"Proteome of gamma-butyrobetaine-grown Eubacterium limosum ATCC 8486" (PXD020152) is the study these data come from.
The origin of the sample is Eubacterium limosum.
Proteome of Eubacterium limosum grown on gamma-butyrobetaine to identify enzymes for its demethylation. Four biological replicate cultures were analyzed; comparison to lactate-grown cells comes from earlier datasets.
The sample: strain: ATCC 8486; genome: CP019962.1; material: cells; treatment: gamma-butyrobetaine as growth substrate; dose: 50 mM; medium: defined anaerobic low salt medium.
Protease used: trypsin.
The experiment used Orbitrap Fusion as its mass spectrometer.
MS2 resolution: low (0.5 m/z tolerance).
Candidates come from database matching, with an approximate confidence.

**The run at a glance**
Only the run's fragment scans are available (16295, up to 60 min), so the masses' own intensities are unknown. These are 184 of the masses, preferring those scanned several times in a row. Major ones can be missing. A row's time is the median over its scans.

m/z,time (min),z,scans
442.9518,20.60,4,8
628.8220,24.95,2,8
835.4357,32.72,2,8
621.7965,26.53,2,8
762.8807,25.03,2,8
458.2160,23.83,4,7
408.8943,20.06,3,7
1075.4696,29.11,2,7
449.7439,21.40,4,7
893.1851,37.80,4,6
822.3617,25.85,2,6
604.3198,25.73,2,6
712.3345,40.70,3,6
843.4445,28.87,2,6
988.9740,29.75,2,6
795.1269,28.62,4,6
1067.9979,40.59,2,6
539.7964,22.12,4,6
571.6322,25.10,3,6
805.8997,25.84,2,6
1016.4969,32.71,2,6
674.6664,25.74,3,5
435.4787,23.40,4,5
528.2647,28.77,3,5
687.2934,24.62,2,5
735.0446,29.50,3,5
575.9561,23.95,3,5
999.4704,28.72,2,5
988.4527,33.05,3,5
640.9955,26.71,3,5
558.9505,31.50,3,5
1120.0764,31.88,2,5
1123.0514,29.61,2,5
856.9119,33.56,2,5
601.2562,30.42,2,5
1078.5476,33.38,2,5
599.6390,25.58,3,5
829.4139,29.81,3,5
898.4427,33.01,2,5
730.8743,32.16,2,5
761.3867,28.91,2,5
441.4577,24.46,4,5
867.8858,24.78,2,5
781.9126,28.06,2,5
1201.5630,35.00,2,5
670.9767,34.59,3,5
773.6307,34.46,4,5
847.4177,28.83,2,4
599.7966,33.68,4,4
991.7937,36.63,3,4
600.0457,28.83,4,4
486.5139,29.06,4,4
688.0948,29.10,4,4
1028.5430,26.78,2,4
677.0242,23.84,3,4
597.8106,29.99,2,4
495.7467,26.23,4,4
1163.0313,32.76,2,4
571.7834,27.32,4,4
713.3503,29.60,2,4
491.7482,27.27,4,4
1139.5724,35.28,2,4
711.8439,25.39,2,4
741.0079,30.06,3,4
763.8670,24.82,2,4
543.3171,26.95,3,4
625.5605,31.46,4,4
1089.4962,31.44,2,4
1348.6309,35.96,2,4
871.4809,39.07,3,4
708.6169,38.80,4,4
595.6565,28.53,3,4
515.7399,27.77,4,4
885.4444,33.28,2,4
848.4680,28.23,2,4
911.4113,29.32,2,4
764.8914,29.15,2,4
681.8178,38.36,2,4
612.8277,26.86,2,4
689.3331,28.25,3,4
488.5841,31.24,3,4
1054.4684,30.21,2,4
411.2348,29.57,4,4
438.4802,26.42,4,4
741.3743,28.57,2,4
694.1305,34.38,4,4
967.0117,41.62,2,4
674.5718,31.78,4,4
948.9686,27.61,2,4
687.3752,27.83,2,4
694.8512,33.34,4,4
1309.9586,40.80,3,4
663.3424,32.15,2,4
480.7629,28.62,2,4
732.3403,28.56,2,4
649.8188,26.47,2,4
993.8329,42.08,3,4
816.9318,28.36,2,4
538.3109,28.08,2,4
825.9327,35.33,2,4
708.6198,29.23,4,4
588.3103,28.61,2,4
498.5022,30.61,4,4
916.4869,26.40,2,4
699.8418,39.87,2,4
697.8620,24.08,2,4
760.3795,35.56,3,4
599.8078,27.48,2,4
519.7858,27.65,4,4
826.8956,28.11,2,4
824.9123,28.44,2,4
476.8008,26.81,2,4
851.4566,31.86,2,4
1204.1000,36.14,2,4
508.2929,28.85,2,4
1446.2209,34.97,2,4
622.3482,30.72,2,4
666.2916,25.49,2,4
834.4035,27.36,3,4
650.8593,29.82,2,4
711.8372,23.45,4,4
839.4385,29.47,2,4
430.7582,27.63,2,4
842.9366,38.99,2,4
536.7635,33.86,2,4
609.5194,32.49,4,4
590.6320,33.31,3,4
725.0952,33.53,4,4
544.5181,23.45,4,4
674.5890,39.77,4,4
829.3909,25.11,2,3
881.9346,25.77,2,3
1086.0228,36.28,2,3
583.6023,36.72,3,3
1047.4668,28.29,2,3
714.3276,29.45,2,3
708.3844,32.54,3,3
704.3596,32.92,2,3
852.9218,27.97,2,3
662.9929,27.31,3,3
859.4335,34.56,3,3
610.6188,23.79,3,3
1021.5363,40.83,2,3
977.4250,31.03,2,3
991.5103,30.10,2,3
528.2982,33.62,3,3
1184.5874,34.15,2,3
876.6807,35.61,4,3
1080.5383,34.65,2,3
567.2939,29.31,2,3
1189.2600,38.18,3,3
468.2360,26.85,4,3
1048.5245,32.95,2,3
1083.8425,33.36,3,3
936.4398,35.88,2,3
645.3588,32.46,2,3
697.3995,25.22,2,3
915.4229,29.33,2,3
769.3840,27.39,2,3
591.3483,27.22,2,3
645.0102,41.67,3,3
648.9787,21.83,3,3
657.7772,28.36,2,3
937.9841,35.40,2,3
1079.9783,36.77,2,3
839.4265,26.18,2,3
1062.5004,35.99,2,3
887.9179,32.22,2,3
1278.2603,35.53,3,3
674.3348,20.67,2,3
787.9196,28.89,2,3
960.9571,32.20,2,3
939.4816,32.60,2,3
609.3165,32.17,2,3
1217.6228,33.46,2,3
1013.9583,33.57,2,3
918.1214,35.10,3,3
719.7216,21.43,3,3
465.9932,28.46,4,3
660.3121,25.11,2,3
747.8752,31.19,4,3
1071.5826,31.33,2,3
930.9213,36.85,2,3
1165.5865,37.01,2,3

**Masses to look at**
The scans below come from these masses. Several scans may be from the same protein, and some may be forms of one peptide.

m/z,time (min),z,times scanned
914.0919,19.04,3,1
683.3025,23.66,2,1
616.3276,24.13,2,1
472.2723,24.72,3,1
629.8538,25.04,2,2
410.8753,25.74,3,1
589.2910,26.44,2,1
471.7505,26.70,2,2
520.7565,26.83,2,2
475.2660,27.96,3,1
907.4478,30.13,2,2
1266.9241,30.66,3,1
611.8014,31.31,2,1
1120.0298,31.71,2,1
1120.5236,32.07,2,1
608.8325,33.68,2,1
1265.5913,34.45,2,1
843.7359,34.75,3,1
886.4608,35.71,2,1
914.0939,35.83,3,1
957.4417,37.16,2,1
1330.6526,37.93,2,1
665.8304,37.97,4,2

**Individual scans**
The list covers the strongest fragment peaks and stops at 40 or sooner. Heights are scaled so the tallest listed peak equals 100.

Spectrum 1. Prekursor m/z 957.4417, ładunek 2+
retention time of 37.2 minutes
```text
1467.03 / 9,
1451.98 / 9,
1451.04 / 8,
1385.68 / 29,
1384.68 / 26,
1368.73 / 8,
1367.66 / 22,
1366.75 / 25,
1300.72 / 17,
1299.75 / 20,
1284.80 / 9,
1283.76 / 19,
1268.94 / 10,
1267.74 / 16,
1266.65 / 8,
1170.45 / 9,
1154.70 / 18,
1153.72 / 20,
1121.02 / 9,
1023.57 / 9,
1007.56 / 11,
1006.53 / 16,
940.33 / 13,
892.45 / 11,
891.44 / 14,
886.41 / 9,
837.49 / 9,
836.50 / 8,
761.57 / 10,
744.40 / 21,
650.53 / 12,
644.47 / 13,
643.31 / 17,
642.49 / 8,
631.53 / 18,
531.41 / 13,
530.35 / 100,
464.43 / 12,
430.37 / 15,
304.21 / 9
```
Fragment matches: y2+ (304.21) | y4+ (530.35) | y5+ (643.31) | y6+ (744.40) | y7+ (891.44) | y8+ (1006.53) | y9+ (1153.72) | y10+ (1266.65) | b7+ (761.57) | b9+ (1023.57) | b10+ (1170.45) | b12+ (1384.68) | b12-H2O+ (1366.75) | y4+ isotope (531.41) | y8+ isotope (1007.56) | y9+ isotope (1154.70) | b12-H2O+ isotope (1367.66)
Candidate: FGGPC(cam)EIFDFTLPEER [0.99]
Source protein: Ferredoxin (B2M23_18370, A0AAC9W4P8)

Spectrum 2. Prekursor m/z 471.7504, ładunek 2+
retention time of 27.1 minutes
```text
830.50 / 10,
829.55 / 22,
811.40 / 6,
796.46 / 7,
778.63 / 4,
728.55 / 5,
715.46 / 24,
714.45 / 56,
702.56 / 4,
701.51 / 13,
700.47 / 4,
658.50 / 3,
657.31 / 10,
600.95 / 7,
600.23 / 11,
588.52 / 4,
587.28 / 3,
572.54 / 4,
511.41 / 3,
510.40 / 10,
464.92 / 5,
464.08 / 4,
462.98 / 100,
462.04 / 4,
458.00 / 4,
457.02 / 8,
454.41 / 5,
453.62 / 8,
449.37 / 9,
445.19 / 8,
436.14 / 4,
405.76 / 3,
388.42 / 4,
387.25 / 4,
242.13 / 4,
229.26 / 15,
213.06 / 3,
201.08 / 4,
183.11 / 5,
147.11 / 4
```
Fragment matches: y1+ (147.11) | y4+ (510.40) | y5+ (657.31) | y6+ (714.45) | y7+ (829.55) | b7+ (796.46) | y7-H2O+ (811.40) | b2+ or y2-NH3+ (229.26) | precursor-H2O++ (462.98) | y4+ isotope (511.41) | y5+ isotope (658.50) | y6+ isotope (715.46) | y7+ isotope (830.50)
Candidate: IN(deam)GFTYVK [0.99]
Source protein: GGGtGRT protein (B2M23_11425, A0AAC9W3C5)

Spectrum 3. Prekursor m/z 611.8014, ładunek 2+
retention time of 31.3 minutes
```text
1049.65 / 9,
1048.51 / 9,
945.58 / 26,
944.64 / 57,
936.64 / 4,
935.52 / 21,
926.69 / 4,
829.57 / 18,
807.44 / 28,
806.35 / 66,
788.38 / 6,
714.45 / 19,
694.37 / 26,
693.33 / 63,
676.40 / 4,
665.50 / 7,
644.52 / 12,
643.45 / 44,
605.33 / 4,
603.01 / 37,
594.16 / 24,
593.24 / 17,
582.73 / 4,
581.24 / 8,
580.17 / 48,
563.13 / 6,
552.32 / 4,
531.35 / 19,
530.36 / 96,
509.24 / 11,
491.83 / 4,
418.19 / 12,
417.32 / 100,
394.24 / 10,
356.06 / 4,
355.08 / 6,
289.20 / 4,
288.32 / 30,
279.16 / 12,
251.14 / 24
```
Fragment matches: y2+ (288.32) | y3+ (417.32) | y4+ (530.36) | y5+ (643.45) | y6+ (714.45) | y7+ (829.57) | y8+ (944.64) | b2+ (279.16) | b3+ (394.24) | b4+ (509.24) | b5+ (580.17) | b6+ (693.33) | b7+ (806.35) | b8+ (935.52) | b9+ (1048.51) | y8-H2O+ (926.69) | b6-NH3+ (676.40) | b7-H2O+ (788.38) | a2+ (251.14) | a5+ (552.32) | precursor-H2O++ (603.01) | y3+ isotope (418.19) | y4+ isotope (531.35) | b5+ isotope (581.24) | y5+ isotope (644.52) | b6+ isotope (694.37) | b7+ isotope (807.44) | b8+ isotope (936.64) | y8+ isotope (945.58)
Candidate: DYDDALIELR [0.99]
Source protein: Ferredoxin (B2M23_18370, A0AAC9W4P8)

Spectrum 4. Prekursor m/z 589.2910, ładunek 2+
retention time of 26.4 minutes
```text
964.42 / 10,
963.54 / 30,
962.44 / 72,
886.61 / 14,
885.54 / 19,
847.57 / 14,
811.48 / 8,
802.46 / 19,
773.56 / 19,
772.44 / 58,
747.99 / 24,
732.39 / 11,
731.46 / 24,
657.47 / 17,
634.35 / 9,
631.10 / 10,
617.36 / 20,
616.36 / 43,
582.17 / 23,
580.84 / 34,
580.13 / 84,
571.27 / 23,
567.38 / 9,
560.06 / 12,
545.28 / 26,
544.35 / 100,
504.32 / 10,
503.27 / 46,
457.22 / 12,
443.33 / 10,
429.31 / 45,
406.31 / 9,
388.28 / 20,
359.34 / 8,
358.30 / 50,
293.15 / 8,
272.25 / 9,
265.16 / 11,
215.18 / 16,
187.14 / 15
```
Fragment matches: y4+ (358.30) | y5+ (429.31) | y5++ (215.18) | y6+ (544.35) | y7+ (657.47) | y8+ (772.44) | y9+ (885.54) | y9++ (443.33) | b2+ (293.15) | b3+ (406.31) | b5+ (634.35) | y2-NH3+ (187.14) | b3-H2O+ (388.28) | b4-H2O+ (503.27) | b5-H2O+ (616.36) | b6-H2O+ (731.46) | b7-H2O+ (802.46) | a2+ (265.16) | precursor-H2O++ (580.13) | y4+ isotope (359.34) | b4-H2O+ isotope (504.32) | y6+ isotope (545.28) | b5-H2O+ isotope (617.36) | b6-H2O+ isotope (732.39) | y8+ isotope (773.56) | y9+ isotope (886.61)
Candidate: EYIDLDAPGGK [0.99]
Source protein: Sulfite reductase subunit C (B2M23_16120, A0AAC9W4C0)

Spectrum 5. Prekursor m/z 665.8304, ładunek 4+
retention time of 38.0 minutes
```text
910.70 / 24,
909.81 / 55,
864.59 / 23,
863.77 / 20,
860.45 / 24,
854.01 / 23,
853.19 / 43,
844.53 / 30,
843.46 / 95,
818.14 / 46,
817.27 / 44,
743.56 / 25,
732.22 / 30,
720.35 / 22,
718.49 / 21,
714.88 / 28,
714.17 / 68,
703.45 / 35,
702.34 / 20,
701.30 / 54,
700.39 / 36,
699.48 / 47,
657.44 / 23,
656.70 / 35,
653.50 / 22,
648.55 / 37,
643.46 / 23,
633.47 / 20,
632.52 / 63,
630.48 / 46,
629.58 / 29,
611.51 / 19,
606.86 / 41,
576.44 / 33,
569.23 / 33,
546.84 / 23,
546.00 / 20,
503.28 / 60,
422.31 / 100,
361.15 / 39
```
Fragment matches: y4+ (503.28) | y8+ (843.46) | y13++ (732.22) | y15++ (817.27) | b7+ (630.48) | b8+ (743.56) | b15++ (699.48) | b17++ (853.19) | b18++ or y17++ (909.81) | y8+ isotope (844.53)
Candidate: TAADAAEIVGEGLQAFC(cam)IPGSVAEQR [0.90]
Source protein: GGGtGRT protein (B2M23_11425, A0AAC9W3C5)

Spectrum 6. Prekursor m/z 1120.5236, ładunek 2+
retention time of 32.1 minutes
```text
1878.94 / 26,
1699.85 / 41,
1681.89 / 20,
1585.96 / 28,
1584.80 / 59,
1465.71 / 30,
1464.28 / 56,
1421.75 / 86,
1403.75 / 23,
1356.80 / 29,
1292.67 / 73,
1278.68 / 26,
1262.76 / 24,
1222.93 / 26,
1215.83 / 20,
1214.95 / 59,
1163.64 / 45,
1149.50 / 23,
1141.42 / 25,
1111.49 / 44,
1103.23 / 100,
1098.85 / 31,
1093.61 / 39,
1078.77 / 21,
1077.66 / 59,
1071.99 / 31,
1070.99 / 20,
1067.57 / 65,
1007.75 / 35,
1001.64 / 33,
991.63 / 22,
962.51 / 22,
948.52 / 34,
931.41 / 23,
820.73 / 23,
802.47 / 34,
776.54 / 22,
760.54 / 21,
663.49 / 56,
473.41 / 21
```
Fragment matches: y6+ (663.49) | y7+ (776.54) | y8+ (962.51) | y9+ (1077.66) | y11+ (1292.67) | y12+ (1421.75) | y13+ (1584.80) | y14+ (1699.85) | y17++ (1007.75) | b8+ (948.52) | b10+ (1163.64) | b11+ (1278.68) | b16+ (1878.94) | y12-H2O+ (1403.75) | y14-H2O+ (1681.89) | b7-NH3+ (802.47) | b8-NH3+ (931.41) | precursor-H2O++ (1111.49) | y9+ isotope (1078.77) | y13+ isotope (1585.96)
Candidate: LLNEADYESQDWIN(deam)SVQSK [0.90]; else LLNEADYESQDWINSVQ(deam)SK [0.05]
Positional isomers that this scan does not fully resolve.
Source protein: DUF6376 family protein (B2M23_13075, A0AAC9QUV8)

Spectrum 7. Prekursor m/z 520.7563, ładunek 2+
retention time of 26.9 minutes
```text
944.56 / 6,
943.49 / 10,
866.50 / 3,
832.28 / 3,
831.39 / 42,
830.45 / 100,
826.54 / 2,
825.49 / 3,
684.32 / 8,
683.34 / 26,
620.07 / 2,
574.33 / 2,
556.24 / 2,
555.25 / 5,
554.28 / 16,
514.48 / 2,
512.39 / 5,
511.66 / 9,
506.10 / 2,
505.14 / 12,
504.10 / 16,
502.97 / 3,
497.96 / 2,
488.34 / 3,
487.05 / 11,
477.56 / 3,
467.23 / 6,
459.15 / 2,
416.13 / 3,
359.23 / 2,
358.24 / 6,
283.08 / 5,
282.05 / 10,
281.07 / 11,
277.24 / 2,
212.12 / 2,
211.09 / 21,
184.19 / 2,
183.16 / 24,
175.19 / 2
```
Fragment matches: y1+ (175.19) | y3+ (467.23) | y4+ (554.28) | y5+ (683.34) | y6+ (830.45) | y7+ (943.49) | b2+ (211.09) | b3+ (358.24) | b5+ (574.33) | b7+ (866.50) | a2+ (183.16) | precursor-H2O++ (511.66) | b3+ isotope (359.23) | y4+ isotope (555.25) | y5+ isotope (684.32) | y6+ isotope (831.39) | y7+ isotope (944.56)
Candidate: PLFESYER [0.99]
Source protein: GGGtGRT protein (B2M23_11425, A0AAC9W3C5)

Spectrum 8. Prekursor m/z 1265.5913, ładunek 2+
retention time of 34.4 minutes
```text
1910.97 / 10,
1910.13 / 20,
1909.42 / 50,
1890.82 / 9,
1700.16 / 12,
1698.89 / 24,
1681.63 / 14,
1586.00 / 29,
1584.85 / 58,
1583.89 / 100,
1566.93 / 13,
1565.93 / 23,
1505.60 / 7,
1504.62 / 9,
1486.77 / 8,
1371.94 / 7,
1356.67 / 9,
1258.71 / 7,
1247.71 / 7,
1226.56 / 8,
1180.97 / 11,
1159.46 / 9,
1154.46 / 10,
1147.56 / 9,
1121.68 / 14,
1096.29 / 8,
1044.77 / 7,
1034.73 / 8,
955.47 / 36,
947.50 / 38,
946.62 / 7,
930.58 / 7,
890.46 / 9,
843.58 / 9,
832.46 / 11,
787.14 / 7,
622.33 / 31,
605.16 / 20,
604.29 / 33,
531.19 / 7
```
Fragment matches: y10+ (1044.77) | y12+ (1258.71) | y15+ (1583.89) | y16+ (1698.89) | y18++ (955.47) | b5+ (622.33) | b7+ (832.46) | b8+ (947.50) | y15-H2O+ (1565.93) | b5-H2O+ (604.29) | b8-NH3+ (930.58) | y15-H2O+ isotope (1566.93) | y15+ isotope (1584.85)
Candidate: EC(cam)FNAPIDPNNVDEAGLN(deam)ALIDK [0.70]
Source protein: DUF6376 family protein (B2M23_13075, A0AAC9QUV8), if the peptide is right

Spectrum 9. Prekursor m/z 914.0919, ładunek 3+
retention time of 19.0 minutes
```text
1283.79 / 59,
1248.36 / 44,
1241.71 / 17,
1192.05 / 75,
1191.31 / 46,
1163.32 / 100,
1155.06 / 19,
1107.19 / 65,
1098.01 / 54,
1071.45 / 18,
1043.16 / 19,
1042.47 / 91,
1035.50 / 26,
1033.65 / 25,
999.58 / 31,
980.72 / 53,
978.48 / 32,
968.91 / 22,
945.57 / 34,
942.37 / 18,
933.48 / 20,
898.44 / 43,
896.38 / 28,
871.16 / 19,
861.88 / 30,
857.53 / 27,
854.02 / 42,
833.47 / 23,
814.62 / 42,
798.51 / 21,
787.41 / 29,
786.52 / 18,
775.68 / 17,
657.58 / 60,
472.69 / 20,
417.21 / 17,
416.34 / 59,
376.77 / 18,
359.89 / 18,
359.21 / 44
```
Fragment matches: y3+ (359.21) | y4+ (416.34) | y7+ (657.58) | y8+ (786.52) | y9+ (857.53) | y11+ (999.58) | y17++ (814.62) | y23++ (1191.31) | y24++ (1241.71) | b17++ (942.37) | b19++ (1042.47) | b20++ (1071.45) | b22++ (1163.32) | b24++ (1248.36) | b25++ (1283.79) | b17-H2O++ (933.48) | b18-H2O++ (968.91) | b19-H2O++ (1033.65) | y18++ or y25+++ (871.16) | y4+ isotope (417.21)
Candidate: EETDC(cam)FAFLAGHESFAAAEGAIGIAR [0.90]
Source protein: GGGtGRT protein (B2M23_11425, A0AAC9W3C5)

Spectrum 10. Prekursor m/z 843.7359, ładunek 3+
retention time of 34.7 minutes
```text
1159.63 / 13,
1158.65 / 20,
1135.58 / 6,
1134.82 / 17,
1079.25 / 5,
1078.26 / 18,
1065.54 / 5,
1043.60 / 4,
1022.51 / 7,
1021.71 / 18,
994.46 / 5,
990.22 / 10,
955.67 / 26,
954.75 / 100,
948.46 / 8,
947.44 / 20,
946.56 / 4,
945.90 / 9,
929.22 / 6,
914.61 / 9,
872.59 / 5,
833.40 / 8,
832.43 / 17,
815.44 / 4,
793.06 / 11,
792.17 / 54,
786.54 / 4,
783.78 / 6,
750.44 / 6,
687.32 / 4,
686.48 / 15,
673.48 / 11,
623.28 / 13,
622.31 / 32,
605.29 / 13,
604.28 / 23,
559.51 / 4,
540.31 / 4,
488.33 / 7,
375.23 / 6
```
Fragment matches: y3+ (375.23) | y4+ (488.33) | y5+ (559.51) | y6+ (673.48) | y7+ (786.54) | y9+ (914.61) | y10+ (1043.60) | y15++ (792.17) | y18++ (954.75) | y19++ (990.22) | b5+ (622.31) | b7+ (832.43) | b8+ (947.44) | b16++ (872.59) | b17++ (929.22) | b19++ (1021.71) | b20++ (1078.26) | b21++ (1134.82) | b5-H2O+ (604.28) | b7-NH3+ (815.44) | b12++ or y13++ (686.48) | y11+ or b10+ (1158.65) | b5+ isotope (623.28) | b7+ isotope (833.40) | b8+ isotope (948.46)
Candidate: EC(cam)FNAPIDPNNVDEAGLNALIDK [0.99]
Source protein: DUF6376 family protein (B2M23_13075, A0AAC9QUV8)

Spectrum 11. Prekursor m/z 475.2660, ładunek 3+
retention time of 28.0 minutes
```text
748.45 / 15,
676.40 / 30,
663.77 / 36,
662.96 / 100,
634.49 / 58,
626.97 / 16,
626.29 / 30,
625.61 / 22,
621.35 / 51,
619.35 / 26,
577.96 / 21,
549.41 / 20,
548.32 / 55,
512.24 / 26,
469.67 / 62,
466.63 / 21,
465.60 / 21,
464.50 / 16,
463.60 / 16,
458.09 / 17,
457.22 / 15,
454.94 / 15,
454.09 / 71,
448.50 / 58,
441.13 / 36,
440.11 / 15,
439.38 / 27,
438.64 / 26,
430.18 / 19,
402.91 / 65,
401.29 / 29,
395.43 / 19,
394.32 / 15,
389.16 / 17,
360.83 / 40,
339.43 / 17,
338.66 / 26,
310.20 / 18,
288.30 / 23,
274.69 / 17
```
Fragment matches: y2+ (288.30) | y3+ (401.29) | y4+ (548.32) | y4++ (274.69) | y5+ (619.35) | y6+ (676.40) | y6++ (338.66) | y7++ (395.43) | y11++ (577.96) | y12++ (634.49) | y13++ (662.96) | b8+ (748.45) | b11++ (512.24) | b9-H2O++ (394.32)
Candidate: VGLGHGNLGAM(ox)LLR [0.99]
Source protein: GGGtGRT protein (B2M23_11425, A0AAC9W3C5)

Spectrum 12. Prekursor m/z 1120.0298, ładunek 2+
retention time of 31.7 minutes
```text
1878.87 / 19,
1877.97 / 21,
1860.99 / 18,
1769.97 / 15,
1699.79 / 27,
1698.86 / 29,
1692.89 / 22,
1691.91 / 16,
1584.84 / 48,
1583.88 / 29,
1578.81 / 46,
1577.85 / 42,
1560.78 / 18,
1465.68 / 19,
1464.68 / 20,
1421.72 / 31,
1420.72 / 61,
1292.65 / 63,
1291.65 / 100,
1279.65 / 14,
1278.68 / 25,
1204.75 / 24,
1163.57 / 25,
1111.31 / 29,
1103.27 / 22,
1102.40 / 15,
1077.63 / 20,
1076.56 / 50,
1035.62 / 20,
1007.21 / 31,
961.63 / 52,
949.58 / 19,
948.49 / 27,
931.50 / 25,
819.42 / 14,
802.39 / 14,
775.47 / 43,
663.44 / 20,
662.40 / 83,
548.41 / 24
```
Compared with scan 6, this peptide measures about 0.99 Da lighter. Shared peaks include that scan's b8+, b10+ and b11+.
Fragment matches: y5+ (548.41) | y6+ (662.40) | y7+ (775.47) | y8+ (961.63) | y9+ (1076.56) | y10+ (1204.75) | y11+ (1291.65) | y12+ (1420.72) | y13+ (1583.88) | y14+ (1698.86) | y15+ (1769.97) | y17++ (1007.21) | b7+ (819.42) | b8+ (948.49) | b9+ (1035.62) | b10+ (1163.57) | b11+ (1278.68) | b12+ (1464.68) | b13+ (1577.85) | b14+ (1691.91) | b16+ (1877.97) | b7-NH3+ (802.39) | b8-NH3+ (931.50) | b13-NH3+ (1560.78) | b16-NH3+ (1860.99) | precursor-H2O++ (1111.31) | y6+ isotope (663.44) | b8+ isotope (949.58) | y9+ isotope (1077.63) | b11+ isotope (1279.65) | y11+ isotope (1292.65) | y12+ isotope (1421.72) | b12+ isotope (1465.68) | b13+ isotope (1578.81) | b14+ isotope (1692.89) | y14+ isotope (1699.79) | b16+ isotope (1878.87)
Candidate: LLNEADYESQDWINSVQSK [0.99]
Source protein: DUF6376 family protein (B2M23_13075, A0AAC9QUV8)

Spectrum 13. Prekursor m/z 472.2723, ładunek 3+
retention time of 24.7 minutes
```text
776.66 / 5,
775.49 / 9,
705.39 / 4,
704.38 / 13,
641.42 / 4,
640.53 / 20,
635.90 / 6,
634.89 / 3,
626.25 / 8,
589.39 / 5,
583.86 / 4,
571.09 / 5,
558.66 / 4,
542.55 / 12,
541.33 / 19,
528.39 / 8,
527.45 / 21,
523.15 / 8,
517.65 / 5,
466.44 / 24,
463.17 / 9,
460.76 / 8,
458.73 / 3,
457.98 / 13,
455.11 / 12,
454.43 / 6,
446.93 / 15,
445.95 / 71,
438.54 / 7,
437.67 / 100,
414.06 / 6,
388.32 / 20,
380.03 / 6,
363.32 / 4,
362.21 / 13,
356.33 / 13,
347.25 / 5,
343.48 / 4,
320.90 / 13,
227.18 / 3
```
Fragment matches: y3+ (362.21) | y5+ (589.39) | y6+ (704.38) | y7+ (775.49) | y7++ (388.32) | y8++ (437.67) | b5+ (541.33) | b6+ (640.53) | b6++ (320.90) | b7++ (356.33) | b10++ (527.45) | b12++ (634.89) | b7-H2O++ (347.25) | precursor-H2O+++ (466.44) | y3+ isotope (363.32) | b6+ isotope (641.42) | y6+ isotope (705.39) | y7+ isotope (776.66)
Candidate: RLVTAVADNLSQK [0.99]
Source protein: Ferredoxin (B2M23_18370, A0AAC9W4P8)

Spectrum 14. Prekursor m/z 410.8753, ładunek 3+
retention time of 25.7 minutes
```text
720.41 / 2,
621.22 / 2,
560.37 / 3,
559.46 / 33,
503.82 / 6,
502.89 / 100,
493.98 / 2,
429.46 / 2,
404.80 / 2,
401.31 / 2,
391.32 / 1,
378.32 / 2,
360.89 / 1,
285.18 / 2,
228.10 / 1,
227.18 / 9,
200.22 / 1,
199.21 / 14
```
Fragment matches: y6+ (720.41) | y8++ (502.89) | y9++ (559.46) | b2+ (227.18) | a2+ (199.21)
Candidate: ILFHVDDTDR [0.99]
Source protein: DsrE/DsrF-like family protein (B2M23_10495, A0AAC9W3I8)

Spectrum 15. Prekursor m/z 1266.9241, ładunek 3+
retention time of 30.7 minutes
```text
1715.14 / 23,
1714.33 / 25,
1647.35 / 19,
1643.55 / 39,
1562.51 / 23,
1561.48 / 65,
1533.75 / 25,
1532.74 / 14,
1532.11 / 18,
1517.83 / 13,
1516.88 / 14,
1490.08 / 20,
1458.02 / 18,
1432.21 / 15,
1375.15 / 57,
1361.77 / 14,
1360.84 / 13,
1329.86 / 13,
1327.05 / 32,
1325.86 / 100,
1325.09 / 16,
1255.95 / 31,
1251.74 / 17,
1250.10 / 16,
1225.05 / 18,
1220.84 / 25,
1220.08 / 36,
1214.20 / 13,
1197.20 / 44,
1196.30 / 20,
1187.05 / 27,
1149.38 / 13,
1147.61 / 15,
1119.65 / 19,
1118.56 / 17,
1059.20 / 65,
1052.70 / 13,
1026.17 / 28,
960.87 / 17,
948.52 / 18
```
Fragment matches: y11+ (1147.61) | y13+ (1360.84) | y15+ (1516.88) | y18++ (960.87) | y19++ (1026.17) | y23++ (1196.30) | y25++ (1325.09) | y29++ (1532.11) | b23++ (1220.08) | y15+ isotope (1517.83)
Candidate: AAVNC(cam)YGSNDVQEGVAIMHHEGVNVSITGNSTNPTR [0.90]
Source protein: GGGtGRT protein (B2M23_11425, A0AAC9W3C5)

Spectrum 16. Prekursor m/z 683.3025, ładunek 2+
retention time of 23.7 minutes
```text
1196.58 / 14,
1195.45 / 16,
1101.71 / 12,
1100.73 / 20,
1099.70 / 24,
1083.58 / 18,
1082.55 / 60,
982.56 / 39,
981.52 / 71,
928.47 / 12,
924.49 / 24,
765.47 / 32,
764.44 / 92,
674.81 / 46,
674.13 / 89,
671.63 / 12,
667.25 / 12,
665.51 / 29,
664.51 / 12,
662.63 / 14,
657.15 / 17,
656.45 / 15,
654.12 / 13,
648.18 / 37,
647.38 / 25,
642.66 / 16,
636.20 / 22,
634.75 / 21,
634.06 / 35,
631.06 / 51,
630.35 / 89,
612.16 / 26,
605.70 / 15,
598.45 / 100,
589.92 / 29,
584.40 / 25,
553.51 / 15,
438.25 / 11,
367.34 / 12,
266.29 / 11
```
Fragment matches: y3+ (438.25) | y4+ (553.51) | y5+ (667.25) | y6+ (764.44) | y7+ (924.49) | y8+ (981.52) | y9+ (1082.55) | y10+ (1195.45) | y10++ (598.45) | y11++ (634.06) | b9+ (928.47) | b3-H2O+ (266.29) | b4-H2O+ (367.34) | b6-H2O+ (584.40) | precursor-H2O++ (674.13) | y6+ isotope (765.47) | y8+ isotope (982.56) | y9+ isotope (1083.58) | y10+ isotope (1196.58)
Candidate: VALTGC(cam)PNDC(cam)MK [0.99]
Source protein: Sulfite reductase subunit C (B2M23_16120, A0AAC9W4C0)

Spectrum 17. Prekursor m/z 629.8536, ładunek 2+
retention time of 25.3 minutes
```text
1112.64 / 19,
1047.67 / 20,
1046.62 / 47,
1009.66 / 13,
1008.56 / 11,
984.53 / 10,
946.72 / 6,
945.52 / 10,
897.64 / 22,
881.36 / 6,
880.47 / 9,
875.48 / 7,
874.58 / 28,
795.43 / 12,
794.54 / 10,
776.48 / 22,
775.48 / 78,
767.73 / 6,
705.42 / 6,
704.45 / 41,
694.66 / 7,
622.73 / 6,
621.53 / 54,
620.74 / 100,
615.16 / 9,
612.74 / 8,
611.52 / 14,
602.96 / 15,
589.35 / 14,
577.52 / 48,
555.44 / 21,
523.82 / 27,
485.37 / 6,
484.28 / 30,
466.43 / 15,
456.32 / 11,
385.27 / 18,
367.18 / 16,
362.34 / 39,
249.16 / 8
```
Relative to scan 13, the neutral mass is about 156.10 Da lighter. Shared peaks include scan 13's y3+, y5+, y6+ and y7+. Shifted by that mass: that scan's b5+ to 385.27 (b4+ here), b6+ to 484.28 (b5+ here).
Fragment matches: y3+ (362.34) | y5+ (589.35) | y6+ (704.45) | y7+ (775.48) | y8+ (874.58) | y9+ (945.52) | y10+ (1046.62) | y10++ (523.82) | b4+ (385.27) | b5+ (484.28) | b6+ (555.44) | b9+ (897.64) | b10+ (984.53) | b11+ (1112.64) | b4-H2O+ (367.18) | b5-H2O+ (466.43) | b9-NH3+ (880.47) | a5+ (456.32) | precursor-H2O++ (620.74) | b5+ isotope (485.37) | y6+ isotope (705.42) | y7+ isotope (776.48) | y8+ isotope (875.48) | y9+ isotope (946.72) | y10+ isotope (1047.67)
Candidate: LVTAVADNLSQK [0.99]
Source protein: Ferredoxin (B2M23_18370, A0AAC9W4P8)

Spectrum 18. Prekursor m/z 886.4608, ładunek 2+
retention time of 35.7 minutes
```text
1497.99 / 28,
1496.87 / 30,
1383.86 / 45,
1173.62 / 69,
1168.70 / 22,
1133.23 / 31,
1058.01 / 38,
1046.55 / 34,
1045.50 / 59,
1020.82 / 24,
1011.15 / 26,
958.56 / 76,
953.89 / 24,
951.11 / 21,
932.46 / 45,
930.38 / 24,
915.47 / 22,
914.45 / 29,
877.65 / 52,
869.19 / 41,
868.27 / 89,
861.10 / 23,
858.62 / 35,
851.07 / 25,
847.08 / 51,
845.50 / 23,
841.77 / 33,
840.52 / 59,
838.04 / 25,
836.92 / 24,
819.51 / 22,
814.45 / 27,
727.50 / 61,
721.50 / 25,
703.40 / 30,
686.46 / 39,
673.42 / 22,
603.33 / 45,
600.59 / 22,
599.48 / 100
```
Fragment matches: y5+ (599.48) | y6+ (727.50) | y7+ (840.52) | y10+ (1168.70) | b7+ (819.51) | b8+ (932.46) | b9+ (1045.50) | b10+ (1173.62) | b12+ (1383.86) | b13+ (1496.87) | b8-H2O+ (914.45) | precursor-H2O++ (877.65) | y5+ isotope (600.59) | b9+ isotope (1046.55) | b13+ isotope (1497.99)
Candidate: DMEEVNTLLQPIIEK [0.99]
Source protein: Sulfite reductase subunit C (B2M23_16120, A0AAC9W4C0)

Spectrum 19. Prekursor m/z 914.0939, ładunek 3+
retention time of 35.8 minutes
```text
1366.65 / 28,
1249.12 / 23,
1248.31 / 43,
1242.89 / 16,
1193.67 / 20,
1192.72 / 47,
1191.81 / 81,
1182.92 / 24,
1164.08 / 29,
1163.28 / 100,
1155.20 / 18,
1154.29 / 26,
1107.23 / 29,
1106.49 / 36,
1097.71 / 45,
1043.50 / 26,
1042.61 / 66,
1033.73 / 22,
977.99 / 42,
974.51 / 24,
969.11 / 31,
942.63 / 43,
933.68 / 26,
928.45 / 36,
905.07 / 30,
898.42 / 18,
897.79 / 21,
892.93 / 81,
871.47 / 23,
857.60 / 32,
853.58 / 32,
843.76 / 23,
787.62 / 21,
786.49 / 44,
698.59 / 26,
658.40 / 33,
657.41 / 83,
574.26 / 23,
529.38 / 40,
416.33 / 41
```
Same precursor as scan 9, but 17 min later. Shared peaks include that scan's b17++, b19++, b22++, b24++, y4+, y7+, y8+ and y9+.
Fragment matches: y4+ (416.33) | y5+ (529.38) | y7+ (657.41) | y8+ (786.49) | y9+ (857.60) | y10+ (928.45) | b17++ (942.63) | b18++ (977.99) | b19++ (1042.61) | b21++ (1106.49) | b22++ (1163.28) | b23++ (1191.81) | b24++ (1248.31) | b17-H2O++ (933.68) | b18-H2O++ (969.11) | b19-H2O++ (1033.73) | b21-H2O++ (1097.71) | b22-H2O++ (1154.29) | y7+ isotope (658.40) | y8+ isotope (787.62)
Candidate: EETDC(cam)FAFLAGHESFAAAEGAIGIAR [0.90]
Source protein: GGGtGRT protein (B2M23_11425, A0AAC9W3C5)

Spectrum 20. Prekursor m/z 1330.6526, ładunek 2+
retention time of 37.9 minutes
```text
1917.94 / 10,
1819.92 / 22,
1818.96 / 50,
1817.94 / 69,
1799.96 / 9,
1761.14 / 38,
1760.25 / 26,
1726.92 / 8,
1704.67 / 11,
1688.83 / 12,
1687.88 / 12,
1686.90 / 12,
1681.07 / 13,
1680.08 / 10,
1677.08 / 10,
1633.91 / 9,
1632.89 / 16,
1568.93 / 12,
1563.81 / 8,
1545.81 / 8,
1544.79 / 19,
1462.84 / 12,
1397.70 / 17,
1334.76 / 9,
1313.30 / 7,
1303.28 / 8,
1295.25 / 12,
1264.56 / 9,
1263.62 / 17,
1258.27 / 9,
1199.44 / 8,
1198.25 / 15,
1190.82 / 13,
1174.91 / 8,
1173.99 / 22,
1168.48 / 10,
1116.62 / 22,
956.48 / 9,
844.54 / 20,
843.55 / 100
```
Fragment matches: y8+ (843.55) | y9+ (956.48) | y10+ (1116.62) | y11+ (1263.62) | y12+ (1334.76) | y13+ (1462.84) | y15+ (1632.89) | y17+ (1818.96) | y18+ (1917.94) | b15+ (1397.70) | b16+ (1544.79) | b18+ (1817.94) | b17-H2O+ (1686.90) | b18-H2O+ (1799.96) | y8+ isotope (844.54) | y11+ isotope (1264.56) | b16+ isotope (1545.81) | y15+ isotope (1633.91) | b17-H2O+ isotope (1687.88) | y17+ isotope (1819.92)
Candidate: TAADAAEIVGEGLQAFC(cam)IPGSVAEQR [0.90]
Source protein: GGGtGRT protein (B2M23_11425, A0AAC9W3C5)

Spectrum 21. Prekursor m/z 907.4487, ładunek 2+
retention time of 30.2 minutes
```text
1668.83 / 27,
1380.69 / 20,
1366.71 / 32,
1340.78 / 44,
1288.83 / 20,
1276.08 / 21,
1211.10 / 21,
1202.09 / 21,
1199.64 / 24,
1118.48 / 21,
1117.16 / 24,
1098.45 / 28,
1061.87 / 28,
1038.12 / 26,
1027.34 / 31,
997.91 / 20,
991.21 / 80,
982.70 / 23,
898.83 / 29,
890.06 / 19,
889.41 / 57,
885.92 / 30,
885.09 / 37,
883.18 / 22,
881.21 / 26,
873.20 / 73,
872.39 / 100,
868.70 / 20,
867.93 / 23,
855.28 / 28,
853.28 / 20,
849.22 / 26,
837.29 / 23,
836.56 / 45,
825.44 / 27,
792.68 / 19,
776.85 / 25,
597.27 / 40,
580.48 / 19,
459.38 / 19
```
Fragment matches: none made
Candidate: unidentified

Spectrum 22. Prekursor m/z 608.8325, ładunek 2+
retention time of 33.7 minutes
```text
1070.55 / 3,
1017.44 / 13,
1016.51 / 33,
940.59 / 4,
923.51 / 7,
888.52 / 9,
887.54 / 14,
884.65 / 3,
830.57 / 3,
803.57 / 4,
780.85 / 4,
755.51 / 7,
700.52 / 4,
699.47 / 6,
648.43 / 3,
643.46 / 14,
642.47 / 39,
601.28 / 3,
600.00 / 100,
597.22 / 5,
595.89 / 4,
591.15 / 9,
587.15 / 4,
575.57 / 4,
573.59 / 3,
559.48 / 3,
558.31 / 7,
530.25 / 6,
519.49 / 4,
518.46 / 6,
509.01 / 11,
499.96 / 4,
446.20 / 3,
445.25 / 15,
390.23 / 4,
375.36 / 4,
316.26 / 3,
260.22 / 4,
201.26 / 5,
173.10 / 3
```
Fragment matches: y2+ (260.22) | y3+ (375.36) | y6+ (642.47) | y7+ (755.51) | y8+ (884.65) | b3-NH3+ (316.26) | b4-NH3+ (445.25) | b5-NH3+ (558.31) | b9-NH3+ (940.59) | precursor-H2O++ (600.00) | b4-NH3+ isotope (446.20) | b5-NH3+ isotope (559.48) | y6+ isotope (643.46)
Candidate: QGFEIPGIDLK [0.99]
Source protein: Sulfite reductase subunit C (B2M23_16120, A0AAC9W4C0)

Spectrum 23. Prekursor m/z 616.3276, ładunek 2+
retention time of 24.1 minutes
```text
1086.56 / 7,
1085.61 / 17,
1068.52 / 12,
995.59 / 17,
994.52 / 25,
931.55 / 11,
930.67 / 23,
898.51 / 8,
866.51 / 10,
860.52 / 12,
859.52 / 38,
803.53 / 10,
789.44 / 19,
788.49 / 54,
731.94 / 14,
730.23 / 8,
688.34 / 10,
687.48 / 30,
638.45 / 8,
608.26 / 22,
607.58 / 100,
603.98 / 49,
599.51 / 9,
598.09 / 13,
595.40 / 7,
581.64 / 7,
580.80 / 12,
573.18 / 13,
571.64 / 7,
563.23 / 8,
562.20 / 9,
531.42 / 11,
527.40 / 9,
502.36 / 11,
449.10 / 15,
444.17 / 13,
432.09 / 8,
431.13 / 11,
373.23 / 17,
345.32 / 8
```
Fragment matches: y5+ (502.36) | y7+ (687.48) | y8+ (788.49) | y9+ (859.52) | y10+ (930.67) | y11++ (531.42) | b4+ (373.23) | b5+ (444.17) | b8+ (730.23) | b12+ (1085.61) | b6-H2O+ (527.40) | b10-NH3+ (898.51) | b12-NH3+ (1068.52) | a4+ (345.32) | precursor-H2O++ (607.58) | y7+ isotope (688.34) | y8+ isotope (789.44) | y9+ isotope (860.52) | y10+ isotope (931.55) | b12+ isotope (1086.56)
Candidate: LGMAATNAANAVK [0.99]
Source protein: DsrE/DsrF-like family protein (B2M23_10495, A0AAC9W3I8)

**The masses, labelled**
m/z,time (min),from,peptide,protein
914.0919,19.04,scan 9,EETDC(cam)FAFLAGHESFAAAEGAIGIAR,GGGtGRT protein (A0AAC9W3C5)
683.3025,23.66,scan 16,VALTGC(cam)PNDC(cam)MK,Sulfite reductase subunit C (A0AAC9W4C0)
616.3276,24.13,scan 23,LGMAATNAANAVK,DsrE/DsrF-like family protein (A0AAC9W3I8)
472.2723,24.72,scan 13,RLVTAVADNLSQK,Ferredoxin (A0AAC9W4P8)
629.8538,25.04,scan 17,LVTAVADNLSQK,Ferredoxin (A0AAC9W4P8)
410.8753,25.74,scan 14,ILFHVDDTDR,DsrE/DsrF-like family protein (A0AAC9W3I8)
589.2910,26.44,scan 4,EYIDLDAPGGK,Sulfite reductase subunit C (A0AAC9W4C0)
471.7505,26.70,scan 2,IN(deam)GFTYVK,GGGtGRT protein (A0AAC9W3C5)
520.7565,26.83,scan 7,PLFESYER,GGGtGRT protein (A0AAC9W3C5)
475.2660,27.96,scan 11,VGLGHGNLGAM(ox)LLR,GGGtGRT protein (A0AAC9W3C5)
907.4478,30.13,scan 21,no label,-
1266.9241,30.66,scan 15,AAVNC(cam)YGSNDVQEGVAIMHHEGVNVSITGNSTNPTR,GGGtGRT protein (A0AAC9W3C5)
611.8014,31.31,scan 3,DYDDALIELR,Ferredoxin (A0AAC9W4P8)
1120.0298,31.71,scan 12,LLNEADYESQDWINSVQSK,DUF6376 family protein (A0AAC9QUV8)
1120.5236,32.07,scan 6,LLNEADYESQDWIN(deam)SVQSK (site uncertain),DUF6376 family protein (A0AAC9QUV8)
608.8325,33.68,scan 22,QGFEIPGIDLK,Sulfite reductase subunit C (A0AAC9W4C0)
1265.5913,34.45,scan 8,EC(cam)FNAPIDPNNVDEAGLN(deam)ALIDK (uncertain),"DUF6376 family protein (A0AAC9QUV8), if the peptide is right"
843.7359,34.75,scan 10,EC(cam)FNAPIDPNNVDEAGLNALIDK,DUF6376 family protein (A0AAC9QUV8)
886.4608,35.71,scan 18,DMEEVNTLLQPIIEK,Sulfite reductase subunit C (A0AAC9W4C0)
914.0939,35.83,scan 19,EETDC(cam)FAFLAGHESFAAAEGAIGIAR,GGGtGRT protein (A0AAC9W3C5)
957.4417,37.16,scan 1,FGGPC(cam)EIFDFTLPEER,Ferredoxin (A0AAC9W4P8)
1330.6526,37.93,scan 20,TAADAAEIVGEGLQAFC(cam)IPGSVAEQR,GGGtGRT protein (A0AAC9W3C5)
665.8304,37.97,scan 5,TAADAAEIVGEGLQAFC(cam)IPGSVAEQR,GGGtGRT protein (A0AAC9W3C5)

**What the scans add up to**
- Scans 1, 3, 13 and 17: 4 peptides of Ferredoxin (B2M23_18370, A0AAC9W4P8). These scans cover residues 19-47 and 98-107 of its 275 residues.
- Scans 2, 5, 7, 9, 11, 15, 19 and 20: 6 peptides of GGGtGRT protein (B2M23_11425, A0AAC9W3C5). These scans cover residues 2-9, 73-98, 100-139, 167-174 and 198-233 of its 332 residues.
- Scans 4, 16, 18 and 22: 4 peptides of Sulfite reductase subunit C (B2M23_16120, A0AAC9W4C0). These scans cover residues 59-84, 140-151 and 268-278 of its 326 residues.
- Scans 6, 10 and 12: 2 peptides of DUF6376 family protein (B2M23_13075, A0AAC9QUV8). These scans cover residues 53-71 and 114-136 of its 164 residues. Scan 8 may belong here too.
- Scans 14 and 23: 2 peptides of DsrE/DsrF-like family protein (B2M23_10495, A0AAC9W3I8). These scans cover residues 3-25 of its 115 residues.